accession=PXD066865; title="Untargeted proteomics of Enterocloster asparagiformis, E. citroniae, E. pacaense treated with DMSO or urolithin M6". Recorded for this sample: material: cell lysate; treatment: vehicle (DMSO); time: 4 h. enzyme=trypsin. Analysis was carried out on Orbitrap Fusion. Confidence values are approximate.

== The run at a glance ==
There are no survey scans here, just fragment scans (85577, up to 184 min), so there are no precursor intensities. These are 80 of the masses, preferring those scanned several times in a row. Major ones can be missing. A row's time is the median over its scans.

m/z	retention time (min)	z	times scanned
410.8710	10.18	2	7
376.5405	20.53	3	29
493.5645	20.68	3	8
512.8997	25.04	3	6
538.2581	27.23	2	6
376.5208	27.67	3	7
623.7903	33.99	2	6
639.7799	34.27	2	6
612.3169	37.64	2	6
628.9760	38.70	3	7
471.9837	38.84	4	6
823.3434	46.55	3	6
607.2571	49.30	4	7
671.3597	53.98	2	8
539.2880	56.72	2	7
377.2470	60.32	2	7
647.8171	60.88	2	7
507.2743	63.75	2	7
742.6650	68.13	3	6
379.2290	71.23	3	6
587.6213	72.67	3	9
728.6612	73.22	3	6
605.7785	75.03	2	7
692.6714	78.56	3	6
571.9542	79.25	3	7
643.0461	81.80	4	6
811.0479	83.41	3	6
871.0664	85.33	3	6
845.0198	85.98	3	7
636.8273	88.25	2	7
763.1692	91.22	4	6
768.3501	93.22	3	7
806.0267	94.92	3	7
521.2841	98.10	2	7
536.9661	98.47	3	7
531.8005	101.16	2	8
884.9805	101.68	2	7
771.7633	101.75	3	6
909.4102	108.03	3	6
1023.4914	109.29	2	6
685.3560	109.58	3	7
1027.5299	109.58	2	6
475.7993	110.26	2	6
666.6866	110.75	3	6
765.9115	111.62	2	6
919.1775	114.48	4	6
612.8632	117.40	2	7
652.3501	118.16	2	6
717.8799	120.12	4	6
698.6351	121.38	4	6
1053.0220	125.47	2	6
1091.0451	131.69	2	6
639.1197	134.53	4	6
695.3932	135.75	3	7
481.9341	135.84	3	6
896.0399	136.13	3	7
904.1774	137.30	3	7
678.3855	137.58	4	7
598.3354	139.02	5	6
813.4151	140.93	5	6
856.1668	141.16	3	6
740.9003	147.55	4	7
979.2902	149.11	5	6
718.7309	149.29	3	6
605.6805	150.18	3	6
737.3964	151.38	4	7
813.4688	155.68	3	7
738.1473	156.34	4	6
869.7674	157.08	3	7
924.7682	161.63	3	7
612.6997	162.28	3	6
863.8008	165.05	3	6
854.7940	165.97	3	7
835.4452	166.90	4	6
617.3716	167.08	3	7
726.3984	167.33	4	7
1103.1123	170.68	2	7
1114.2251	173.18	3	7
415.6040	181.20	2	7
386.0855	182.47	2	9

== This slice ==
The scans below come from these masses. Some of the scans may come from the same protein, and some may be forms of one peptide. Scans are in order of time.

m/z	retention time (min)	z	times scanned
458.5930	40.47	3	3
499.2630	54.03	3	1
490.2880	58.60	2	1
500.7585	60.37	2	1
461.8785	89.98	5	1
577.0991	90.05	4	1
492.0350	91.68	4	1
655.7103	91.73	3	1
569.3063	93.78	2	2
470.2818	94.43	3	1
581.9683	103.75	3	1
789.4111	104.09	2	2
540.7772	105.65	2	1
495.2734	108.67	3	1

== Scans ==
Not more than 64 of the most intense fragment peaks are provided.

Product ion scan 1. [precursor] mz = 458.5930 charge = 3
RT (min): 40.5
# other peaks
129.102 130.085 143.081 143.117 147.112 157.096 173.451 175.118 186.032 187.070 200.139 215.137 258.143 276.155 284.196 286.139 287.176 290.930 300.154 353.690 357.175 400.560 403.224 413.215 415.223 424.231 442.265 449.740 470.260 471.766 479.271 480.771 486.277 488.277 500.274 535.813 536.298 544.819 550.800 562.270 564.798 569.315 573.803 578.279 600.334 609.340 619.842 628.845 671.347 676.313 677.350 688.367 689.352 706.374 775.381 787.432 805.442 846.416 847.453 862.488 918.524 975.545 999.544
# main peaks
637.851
Sequence: VGELGLVHRHEK
Certainty: firm
From: Threonine--tRNA ligase (thrS, A0AA41FJ09, Enterocloster citroniae)
What each peak is:
129.102 → a2
130.085 → y1-NH3
147.112 → y1
157.096 → b2
187.070 → GE internal
258.143 → a3
276.155 → y2
284.196 → LGL internal
286.139 → b3
300.154 → GEL internal
353.690 → y5^2
357.175 → GELG internal
413.215 → y3
479.271 → y8-H2O^2
488.277 → y8^2
535.813 → y9-H2O^2
544.819 → y9^2
569.315 → y4
600.334 → y10-H2O^2
609.340 → y10^2
628.845 → y11-H2O^2
637.851 → y11^2
688.367 → y5-H2O
689.352 → y5-NH3
706.374 → y5
918.524 → y7
975.545 → y8

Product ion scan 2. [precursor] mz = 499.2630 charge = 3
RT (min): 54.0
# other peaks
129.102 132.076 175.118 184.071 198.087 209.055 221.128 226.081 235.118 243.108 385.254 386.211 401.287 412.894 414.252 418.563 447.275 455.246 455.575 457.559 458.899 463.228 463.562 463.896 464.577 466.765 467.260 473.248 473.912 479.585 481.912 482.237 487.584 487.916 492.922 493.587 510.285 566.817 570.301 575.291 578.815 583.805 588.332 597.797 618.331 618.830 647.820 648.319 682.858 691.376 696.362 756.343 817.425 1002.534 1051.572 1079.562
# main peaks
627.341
Sequence: NQPHSYRDLPLR
Certainty: firm
From: Threonine--tRNA ligase (thrS, A0AA41FJ09, Enterocloster citroniae)
What each peak is:
175.118 → y1
226.081 → b2-NH3
235.118 → PH internal
243.108 → b2
385.254 → y3
386.211 → y9^3
418.563 → y10^3
466.765 → y7^2
493.587 → precursor-NH3^3
510.285 → y8^2
570.301 → y9-NH3^2
578.815 → y9^2
618.331 → y10-H2O^2
618.830 → y10-NH3^2
627.341 → y10^2
682.858 → y11-NH3^2
691.376 → y11^2
756.343 → PHSYRD internal
1002.534 → y8-NH3

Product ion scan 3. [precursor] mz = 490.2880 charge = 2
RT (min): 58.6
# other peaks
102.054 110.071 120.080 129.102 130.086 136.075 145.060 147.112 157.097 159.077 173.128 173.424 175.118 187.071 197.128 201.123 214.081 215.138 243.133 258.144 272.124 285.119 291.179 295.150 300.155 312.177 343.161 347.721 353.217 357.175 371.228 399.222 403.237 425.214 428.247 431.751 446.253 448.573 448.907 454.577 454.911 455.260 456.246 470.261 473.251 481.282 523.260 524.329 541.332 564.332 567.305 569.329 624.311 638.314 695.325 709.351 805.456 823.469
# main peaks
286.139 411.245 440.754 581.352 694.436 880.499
Relative to scan 1, the neutral mass is about 394.20 Da lighter. Recurring here: that scan's b2 and b3. Moved by the same mass, divided by the ion's charge: scan 1's y4 to 175.118 (y1 here), y5 to 312.177 (y2 here), y7 to 524.329 (y4 here), y8 to 581.352 (y5 here), y8^2 to 291.179 (y5^2 here).
Sequence: VGELGLVHR
Certainty: firm
From: Threonine--tRNA ligase (thrS, A0AA41FJ09, Enterocloster citroniae)
What each peak is:
102.054 → E immonium
110.071 → H immonium
129.102 → a2
157.097 → b2
159.077 → GE-CO internal
175.118 → y1
187.071 → GE internal
215.138 → EL-CO internal
243.133 → EL internal
258.144 → a3
286.139 → b3
291.179 → y5^2
295.150 → y2-NH3
300.155 → GEL internal
312.177 → y2
347.721 → y6^2
357.175 → GELG internal
371.228 → a4
399.222 → b4
411.245 → y3
428.247 → a5
431.751 → y8-H2O^2
440.754 → y8^2
456.246 → b5
481.282 → precursor-H2O^2
524.329 → y4
541.332 → a6
569.329 → b6
581.352 → y5
694.436 → y6
805.456 → b8
823.469 → y7
880.499 → y8

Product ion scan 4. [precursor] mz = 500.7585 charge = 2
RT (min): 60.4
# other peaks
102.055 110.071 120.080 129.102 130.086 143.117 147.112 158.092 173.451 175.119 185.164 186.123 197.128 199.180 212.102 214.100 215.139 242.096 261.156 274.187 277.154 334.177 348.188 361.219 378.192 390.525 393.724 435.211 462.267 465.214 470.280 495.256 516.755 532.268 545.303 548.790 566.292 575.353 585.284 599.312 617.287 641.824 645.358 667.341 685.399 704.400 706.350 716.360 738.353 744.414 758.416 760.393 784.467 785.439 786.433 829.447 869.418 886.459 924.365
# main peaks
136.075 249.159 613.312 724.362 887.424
Sequence: IYGTAFSNK
Certainty: firm
From: Threonine--tRNA ligase (thrS, A0AA41FJ09, Enterocloster citroniae)
What each peak is:
120.080 → F immonium
129.102 → y1-H2O
130.086 → y1-NH3
136.075 → Y immonium
147.112 → y1
249.159 → a2
261.156 → y2
277.154 → b2
334.177 → b3
348.188 → y3
435.211 → y8-H2O^2
495.256 → y4
566.292 → y5
667.341 → y6
706.350 → y7-H2O
724.362 → y7
869.418 → y8-H2O
887.424 → y8

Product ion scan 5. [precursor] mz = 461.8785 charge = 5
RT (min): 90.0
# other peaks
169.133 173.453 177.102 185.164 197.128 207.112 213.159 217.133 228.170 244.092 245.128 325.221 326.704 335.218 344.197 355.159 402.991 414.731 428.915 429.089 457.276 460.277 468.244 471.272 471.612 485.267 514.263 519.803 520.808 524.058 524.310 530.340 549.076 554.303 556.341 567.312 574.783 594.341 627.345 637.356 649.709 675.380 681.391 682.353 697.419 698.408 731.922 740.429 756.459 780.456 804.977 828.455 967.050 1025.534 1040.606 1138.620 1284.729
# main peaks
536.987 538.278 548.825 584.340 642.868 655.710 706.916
Sequence: IVKENLPVKPFVLPRDEAIK
Certainty: firm
From: Threonine--tRNA ligase (thrS, A0AA41FJ09, Enterocloster citroniae)
What each peak is:
169.133 → PV-CO internal
185.164 → a2
197.128 → PV internal
213.159 → b2
217.133 → PF-CO internal
228.170 → VK internal
244.092 → EN internal
245.128 → PF internal
325.221 → PVK internal
344.197 → PFV internal
414.731 → y7^2
428.915 → y11^3
460.277 → y4
471.272 → y8^2
471.612 → y12^3
520.808 → y9^2
536.987 → y14^3
556.341 → a5
567.312 → b5-NH3
584.340 → b5
594.341 → y10^2
642.868 → y11^2
655.710 → y17^3
682.353 → PRDEAI internal
697.419 → b6
698.408 → y18^3
706.916 → y12^2
804.977 → y14^2
828.455 → y7
1040.606 → y9
1284.729 → y11

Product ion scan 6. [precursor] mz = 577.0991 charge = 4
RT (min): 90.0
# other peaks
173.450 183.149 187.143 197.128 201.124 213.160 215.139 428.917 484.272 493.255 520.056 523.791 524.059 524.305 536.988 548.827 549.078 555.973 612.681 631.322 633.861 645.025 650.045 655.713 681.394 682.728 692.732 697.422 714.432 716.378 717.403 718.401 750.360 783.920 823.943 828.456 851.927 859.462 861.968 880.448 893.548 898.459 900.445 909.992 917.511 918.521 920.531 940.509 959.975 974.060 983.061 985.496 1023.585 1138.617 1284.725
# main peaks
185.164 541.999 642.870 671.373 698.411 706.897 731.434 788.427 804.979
The same neutral mass as scan 5, in a different charge state and at about the same time. Recurring here: that scan's y7, y11, y11^2, y11^3, y14^2, y14^3, y17^3 and y18^3.
Sequence: IVKENLPVKPFVLPRDEAIK
Certainty: good
From: Threonine--tRNA ligase (thrS, A0AA41FJ09, Enterocloster citroniae)
What each peak is:
185.164 → a2
213.160 → b2
428.917 → y11^3
524.059 → y18^4
524.305 → y18^4 iso1
536.988 → y14^3
548.827 → y19^4
549.078 → y19^4 iso1
633.861 → y11-H2O^2
642.870 → y11^2
655.713 → y17^3
682.728 → b18^3
697.422 → b6
698.411 → y18^3
731.434 → y19^3
804.979 → y14^2
828.456 → y7
893.548 → b8
974.060 → y17-H2O^2
983.061 → y17^2
1023.585 → b18^2
1284.725 → y11

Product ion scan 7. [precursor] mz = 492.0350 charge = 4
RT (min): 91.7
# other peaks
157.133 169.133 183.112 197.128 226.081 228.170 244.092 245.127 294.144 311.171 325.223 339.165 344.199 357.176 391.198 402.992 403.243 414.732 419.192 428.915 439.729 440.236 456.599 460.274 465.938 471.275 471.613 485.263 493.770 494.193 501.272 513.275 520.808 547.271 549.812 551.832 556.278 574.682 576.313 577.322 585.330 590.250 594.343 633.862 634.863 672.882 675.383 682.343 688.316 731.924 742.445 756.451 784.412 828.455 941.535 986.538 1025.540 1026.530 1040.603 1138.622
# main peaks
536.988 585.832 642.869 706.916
Against scan 5, this peptide measures about 340.25 Da lighter. The peaks in common include that scan's y9, y9^2, y10^2, y11^2, y11^3, y12^2, y12^3 and y14^3. Moved by the same mass: scan 5's b5 to 244.092 (b2 here), b6 to 357.176 (b3 here).
Sequence: ENLPVKPFVLPRDEAIK
Certainty: firm
From: Threonine--tRNA ligase (thrS, A0AA41FJ09, Enterocloster citroniae)
What each peak is:
169.133 → PV-CO internal
197.128 → PV internal
226.081 → b2-H2O
228.170 → VK internal
244.092 → b2
245.127 → PF internal
325.223 → PVK internal
339.165 → b3-H2O
344.199 → PFV internal
357.176 → b3
402.992 → y14^4
403.243 → y14^4 iso1
414.732 → y7^2
428.915 → y11^3
460.274 → y4
471.275 → y8^2
471.613 → y12^3
520.808 → y9^2
536.988 → y14^3
574.682 → y15^3
585.330 → y10-H2O^2
585.832 → y10-NH3^2
594.343 → y10^2
633.862 → y11-H2O^2
642.869 → y11^2
706.916 → y12^2
756.451 → y13^2
828.455 → y7
941.535 → y8
1040.603 → y9

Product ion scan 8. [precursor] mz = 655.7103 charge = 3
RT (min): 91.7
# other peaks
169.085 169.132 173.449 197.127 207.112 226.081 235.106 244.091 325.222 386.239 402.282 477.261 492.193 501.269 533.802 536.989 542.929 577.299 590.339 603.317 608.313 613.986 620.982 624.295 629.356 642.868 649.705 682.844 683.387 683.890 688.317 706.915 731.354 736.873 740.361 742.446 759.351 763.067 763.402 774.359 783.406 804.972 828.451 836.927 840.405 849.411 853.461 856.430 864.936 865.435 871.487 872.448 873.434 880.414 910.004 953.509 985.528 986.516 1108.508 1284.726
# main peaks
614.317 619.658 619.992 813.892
Same neutral mass as scan 7, in a different charge state and at about the same time. Recurring here: scan 7's b2, y7, y11^2 and y12^2.
Sequence: ENLPVKPFVLPRDEAIK
Certainty: good
From: Threonine--tRNA ligase (thrS, A0AA41FJ09, Enterocloster citroniae)
What each peak is:
226.081 → b2-H2O
244.091 → b2
642.868 → y11^2
649.705 → precursor-H2O^3
706.915 → y12^2
804.972 → y14^2
828.451 → y7
853.461 → b15^2
910.004 → b16^2
1284.726 → y11

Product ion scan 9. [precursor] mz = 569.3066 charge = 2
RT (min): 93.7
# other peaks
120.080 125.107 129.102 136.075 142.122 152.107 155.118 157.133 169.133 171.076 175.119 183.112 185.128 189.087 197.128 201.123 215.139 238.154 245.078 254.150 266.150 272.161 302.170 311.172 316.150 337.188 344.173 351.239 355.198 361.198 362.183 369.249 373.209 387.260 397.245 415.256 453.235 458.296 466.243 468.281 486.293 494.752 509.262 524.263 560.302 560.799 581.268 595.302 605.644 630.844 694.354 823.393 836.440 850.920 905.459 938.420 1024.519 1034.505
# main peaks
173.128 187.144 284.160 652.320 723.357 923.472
Sequence: LTSIAGAYWR
Certainty: firm
From: Threonine--tRNA ligase (thrS, A0AA41FJ09, Enterocloster citroniae)
What each peak is:
136.075 → Y immonium
157.133 → IA-CO internal
171.076 → TS-H2O internal
175.119 → y1
185.128 → IA internal
187.144 → a2
189.087 → TS internal
197.128 → b2-H2O
215.139 → b2
254.150 → SIA-H2O internal
272.161 → SIA internal
284.160 → b3-H2O
302.170 → b3
344.173 → y2-NH3
361.198 → y2
362.183 → y6^2
373.209 → TSIA internal
387.260 → a4
397.245 → b4-H2O
415.256 → b4
453.235 → y8-H2O^2
458.296 → a5
468.281 → b5-H2O
486.293 → b5
524.263 → y3
560.302 → precursor-H2O^2
560.799 → precursor-NH3^2
595.302 → y4
652.320 → y5
723.357 → y6
836.440 → y7
905.459 → y8-H2O
923.472 → y8
1024.519 → y9
Looks chimeric with: SLDELDSFGR, 2+, precursor 569.77. Ions: b2 201.123, b3 316.150, y4 466.243, y5 581.268, y6 694.354, y7 823.393, y8 938.420

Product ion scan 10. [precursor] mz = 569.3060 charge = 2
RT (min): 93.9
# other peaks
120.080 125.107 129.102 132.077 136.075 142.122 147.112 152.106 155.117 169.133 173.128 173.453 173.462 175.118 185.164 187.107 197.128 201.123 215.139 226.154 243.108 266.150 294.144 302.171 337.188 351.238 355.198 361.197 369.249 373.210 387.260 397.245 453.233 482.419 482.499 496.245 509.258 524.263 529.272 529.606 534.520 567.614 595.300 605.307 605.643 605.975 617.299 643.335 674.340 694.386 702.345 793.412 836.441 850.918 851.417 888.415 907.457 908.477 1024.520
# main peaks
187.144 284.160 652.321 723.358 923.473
The same precursor as scan 9 and at about the same time. The peaks in common include scan 9's y2, y3, y4, y5, y6, y7, y8 and y9.
Sequence: LTSIAGAYWR
Certainty: firm
From: Threonine--tRNA ligase (thrS, A0AA41FJ09, Enterocloster citroniae)
What each peak is:
136.075 → Y immonium
173.128 → SI-CO internal
175.118 → y1
187.144 → a2
197.128 → b2-H2O
201.123 → SI internal
215.139 → b2
284.160 → b3-H2O
302.171 → b3
361.197 → y2
373.210 → TSIA internal
397.245 → b4-H2O
453.233 → y8-H2O^2
524.263 → y3
595.300 → y4
652.321 → y5
723.358 → y6
836.441 → y7
923.473 → y8
1024.520 → y9

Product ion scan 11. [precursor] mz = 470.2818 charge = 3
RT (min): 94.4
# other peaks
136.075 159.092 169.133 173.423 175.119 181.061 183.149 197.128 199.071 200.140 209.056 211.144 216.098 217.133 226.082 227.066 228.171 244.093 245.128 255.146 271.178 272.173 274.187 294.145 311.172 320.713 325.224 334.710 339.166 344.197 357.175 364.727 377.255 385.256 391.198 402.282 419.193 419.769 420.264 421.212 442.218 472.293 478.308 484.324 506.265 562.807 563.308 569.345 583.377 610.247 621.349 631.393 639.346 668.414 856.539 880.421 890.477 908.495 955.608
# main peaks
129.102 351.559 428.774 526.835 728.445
Compared with scan 8, this peptide measures about 556.29 Da lighter. Shared peaks include that scan's b2. Shifted by that mass, divided by the ion's charge: scan 8's y7 to 272.173 (y2 here), y11 to 728.445 (y6 here), y11^2 to 364.727 (y6^2 here), y12^2 to 428.774 (y7^2 here), y14^2 to 526.835 (y9^2 here).
Sequence: ENLPVKPFVLPR
Certainty: firm
From: Threonine--tRNA ligase (thrS, A0AA41FJ09, Enterocloster citroniae)
What each peak is:
169.133 → PV-CO internal
175.119 → y1
183.149 → LP-CO internal
197.128 → PV internal
211.144 → LP internal
216.098 → a2
217.133 → PF-CO internal
226.082 → b2-H2O
227.066 → b2-NH3
228.171 → VK internal
244.093 → b2
245.128 → PF internal
255.146 → y2-NH3
272.173 → y2
325.224 → PVK internal
339.166 → b3-H2O
344.197 → PFV internal
351.559 → y9^3
357.175 → b3
364.727 → y6^2
385.256 → y3
420.264 → y7-NH3^2
428.774 → y7^2
472.293 → VKPF internal
478.308 → y8^2
484.324 → y4
526.835 → y9^2
569.345 → PVKPF internal
583.377 → y10^2
631.393 → y5
668.414 → PVKPFV internal
728.445 → y6
856.539 → y7
908.495 → b8-NH3
955.608 → y8

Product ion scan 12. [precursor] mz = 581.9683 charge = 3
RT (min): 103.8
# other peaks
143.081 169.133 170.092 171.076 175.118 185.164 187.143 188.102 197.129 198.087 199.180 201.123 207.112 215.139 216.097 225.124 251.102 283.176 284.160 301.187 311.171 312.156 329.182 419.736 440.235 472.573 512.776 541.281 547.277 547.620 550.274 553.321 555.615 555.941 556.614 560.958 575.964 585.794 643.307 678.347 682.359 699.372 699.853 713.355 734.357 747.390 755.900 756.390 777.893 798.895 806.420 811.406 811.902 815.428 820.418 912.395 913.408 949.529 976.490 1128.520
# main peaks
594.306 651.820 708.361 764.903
Sequence: NTLIDYWREIHQR
Certainty: firm
From: Threonine--tRNA ligase (thrS, A0AA41FJ09, Enterocloster citroniae)
What each peak is:
175.118 → y1
187.143 → TL-CO internal
188.102 → a2
197.129 → TL-H2O internal
198.087 → b2-H2O
215.139 → TL internal
216.097 → b2
301.187 → a3
311.171 → b3-H2O
312.156 → b3-NH3
329.182 → b3
419.736 → y6^2
440.235 → y3
472.573 → y10^3
512.776 → y7^2
553.321 → y4
575.964 → precursor-H2O^3
585.794 → y8-NH3^2
594.306 → y8^2
643.307 → y9-NH3^2
651.820 → y9^2
682.359 → y5
699.853 → y10-NH3^2
708.361 → y10^2
755.900 → y11-H2O^2
756.390 → y11-NH3^2
764.903 → y11^2
806.420 → y12-H2O^2
815.428 → y12^2

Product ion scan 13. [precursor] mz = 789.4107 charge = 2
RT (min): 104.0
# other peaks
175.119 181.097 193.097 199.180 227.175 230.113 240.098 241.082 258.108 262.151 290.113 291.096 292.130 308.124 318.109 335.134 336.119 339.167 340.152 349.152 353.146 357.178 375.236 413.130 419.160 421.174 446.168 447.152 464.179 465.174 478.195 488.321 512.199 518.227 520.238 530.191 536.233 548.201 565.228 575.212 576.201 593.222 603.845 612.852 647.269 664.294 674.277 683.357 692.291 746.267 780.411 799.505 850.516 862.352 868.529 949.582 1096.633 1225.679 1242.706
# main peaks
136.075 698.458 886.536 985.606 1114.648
Sequence: DGYQEVSTPIILSR
Certainty: firm
From: Threonine--tRNA ligase (thrS, A0AA41FJ09, Enterocloster citroniae)
What each peak is:
136.075 → Y immonium
175.119 → y1
199.180 → II-CO internal
227.175 → II internal
230.113 → QE-CO internal
240.098 → QE-H2O internal
258.108 → QE internal
262.151 → y2
292.130 → YQ internal
308.124 → a3
318.109 → b3-H2O
336.119 → b3
339.167 → QEV-H2O internal
349.152 → GYQ internal
357.178 → QEV internal
375.236 → y3
421.174 → YQE internal
446.168 → b4-H2O
447.152 → b4-NH3
464.179 → b4
478.195 → GYQE internal
488.321 → y4
520.238 → YQEV internal
565.228 → a5
575.212 → b5-H2O
593.222 → b5
612.852 → y11-H2O^2
664.294 → a6
674.277 → b6-H2O
692.291 → b6
698.458 → y6
780.411 → precursor-H2O^2
799.505 → y7
862.352 → b8-H2O
868.529 → y8-H2O
886.536 → y8
985.606 → y9
1096.633 → y10-H2O
1114.648 → y10
1225.679 → y11-NH3
1242.706 → y11

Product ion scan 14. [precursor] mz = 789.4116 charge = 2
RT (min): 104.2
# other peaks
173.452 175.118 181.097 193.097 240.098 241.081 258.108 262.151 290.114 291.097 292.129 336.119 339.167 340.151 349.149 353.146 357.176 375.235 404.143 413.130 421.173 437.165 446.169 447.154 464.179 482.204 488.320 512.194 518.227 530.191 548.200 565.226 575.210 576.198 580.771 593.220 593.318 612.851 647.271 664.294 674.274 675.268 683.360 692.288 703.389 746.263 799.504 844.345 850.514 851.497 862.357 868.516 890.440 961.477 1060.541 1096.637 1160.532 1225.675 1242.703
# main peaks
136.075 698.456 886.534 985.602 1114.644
The same precursor as scan 13 and at about the same time. Shared peaks include scan 13's y3, y4, y6, y7, y8, y9, y10 and y11.
Sequence: DGYQEVSTPIILSR
Certainty: firm
From: Threonine--tRNA ligase (thrS, A0AA41FJ09, Enterocloster citroniae)
What each peak is:
136.075 → Y immonium
175.118 → y1
240.098 → QE-H2O internal
258.108 → QE internal
262.151 → y2
292.129 → YQ internal
336.119 → b3
339.167 → QEV-H2O internal
349.149 → GYQ internal
357.176 → QEV internal
375.235 → y3
421.173 → YQE internal
446.169 → b4-H2O
447.154 → b4-NH3
464.179 → b4
488.320 → y4
565.226 → a5
575.210 → b5-H2O
576.198 → b5-NH3
593.220 → b5
612.851 → y11-H2O^2
664.294 → a6
674.274 → b6-H2O
692.288 → b6
698.456 → y6
703.389 → y12^2
799.504 → y7
862.357 → b8-H2O
868.516 → y8-H2O
886.534 → y8
985.602 → y9
1096.637 → y10-H2O
1114.644 → y10
1225.675 → y11-NH3
1242.703 → y11

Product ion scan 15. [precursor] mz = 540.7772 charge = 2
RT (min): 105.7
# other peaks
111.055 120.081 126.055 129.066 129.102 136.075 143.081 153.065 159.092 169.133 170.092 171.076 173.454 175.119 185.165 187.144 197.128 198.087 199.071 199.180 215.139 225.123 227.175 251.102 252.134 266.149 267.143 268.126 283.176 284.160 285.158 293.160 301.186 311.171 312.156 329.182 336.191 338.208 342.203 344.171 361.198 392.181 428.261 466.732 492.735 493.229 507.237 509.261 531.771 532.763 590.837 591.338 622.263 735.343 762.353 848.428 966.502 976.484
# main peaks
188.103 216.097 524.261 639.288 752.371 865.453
Relative to scan 12, the neutral mass is about 663.34 Da lighter. The peaks in common include scan 12's b2, b3 and y1.
Sequence: NTLIDYWR
Certainty: firm
From: Threonine--tRNA ligase (thrS, A0AA41FJ09, Enterocloster citroniae)
What each peak is:
136.075 → Y immonium
159.092 → W immonium
175.119 → y1
187.144 → TL-CO internal
188.103 → a2
197.128 → TL-H2O internal
198.087 → b2-H2O
199.071 → b2-NH3
199.180 → LI-CO internal
215.139 → TL internal
216.097 → b2
227.175 → LI internal
301.186 → a3
311.171 → b3-H2O
312.156 → b3-NH3
329.182 → b3
342.203 → LID internal
344.171 → y2-NH3
361.198 → y2
392.181 → IDY internal
507.237 → y3-NH3
524.261 → y3
531.771 → precursor-H2O^2
622.263 → y4-NH3
639.288 → y4
735.343 → y5-NH3
752.371 → y5
848.428 → y6-NH3
865.453 → y6
966.502 → y7

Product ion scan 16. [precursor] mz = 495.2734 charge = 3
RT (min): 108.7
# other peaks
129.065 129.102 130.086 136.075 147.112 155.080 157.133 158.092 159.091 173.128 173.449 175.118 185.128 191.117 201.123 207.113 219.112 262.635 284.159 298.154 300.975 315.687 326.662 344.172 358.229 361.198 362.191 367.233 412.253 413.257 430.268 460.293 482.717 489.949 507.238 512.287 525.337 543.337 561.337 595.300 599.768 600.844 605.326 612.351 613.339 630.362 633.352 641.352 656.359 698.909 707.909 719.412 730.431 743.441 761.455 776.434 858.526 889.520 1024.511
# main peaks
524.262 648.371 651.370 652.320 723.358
Relative to scan 9, the neutral mass is about 346.20 Da heavier. The peaks in common include scan 9's y1, y2, y3, y4, y5, y6 and y9. Shifted by that mass: that scan's b2 to 561.337 (b5 here), b3 to 648.371 (b6 here), b4 to 761.455 (b7 here).
Sequence: AFKLTSIAGAYWR
Certainty: firm
From: Threonine--tRNA ligase (thrS, A0AA41FJ09, Enterocloster citroniae)
What each peak is:
129.065 → AG internal
136.075 → Y immonium
157.133 → IA-CO internal
158.092 → y1-NH3
159.091 → W immonium
173.128 → SI-CO internal
175.118 → y1
185.128 → IA internal
191.117 → a2
201.123 → SI internal
219.112 → b2
262.635 → y3^2
298.154 → y4^2
315.687 → b6-H2O^2
326.662 → y5^2
344.172 → y2-NH3
361.198 → y2
430.268 → KLTS internal
460.293 → b4
507.238 → y3-NH3
524.262 → y3
543.337 → b5-H2O
561.337 → b5
595.300 → y4
630.362 → b6-H2O
633.352 → y11^2
648.371 → b6
652.320 → y5
723.358 → y6
743.441 → b7-H2O
761.455 → b7
889.520 → b9
1024.511 → y9

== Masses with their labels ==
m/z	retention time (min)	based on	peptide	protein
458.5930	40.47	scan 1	VGELGLVHRHEK	thrS
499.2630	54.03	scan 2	NQPHSYRDLPLR	thrS
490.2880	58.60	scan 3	VGELGLVHR	thrS
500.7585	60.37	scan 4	IYGTAFSNK	thrS
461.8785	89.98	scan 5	IVKENLPVKPFVLPRDEAIK	thrS
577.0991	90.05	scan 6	IVKENLPVKPFVLPRDEAIK	thrS
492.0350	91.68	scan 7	ENLPVKPFVLPRDEAIK	thrS
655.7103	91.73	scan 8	ENLPVKPFVLPRDEAIK	thrS
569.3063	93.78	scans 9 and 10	LTSIAGAYWR	thrS
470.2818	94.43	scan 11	ENLPVKPFVLPR	thrS
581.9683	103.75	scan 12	NTLIDYWREIHQR	thrS
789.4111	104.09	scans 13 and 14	DGYQEVSTPIILSR	thrS
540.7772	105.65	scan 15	NTLIDYWR	thrS
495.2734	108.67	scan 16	AFKLTSIAGAYWR	thrS

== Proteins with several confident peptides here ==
- Scans 1, 2, 3, 4, 5, 6, 7, 8, 9, 10, 11, 12, 13, 14, 15 and 16: 12 peptides of Threonine--tRNA ligase (thrS, A0AA41FJ09, Enterocloster citroniae). These scans cover residues 76-95, 143-155, 166-174, 223-249 and 291-314 of its 584 residues.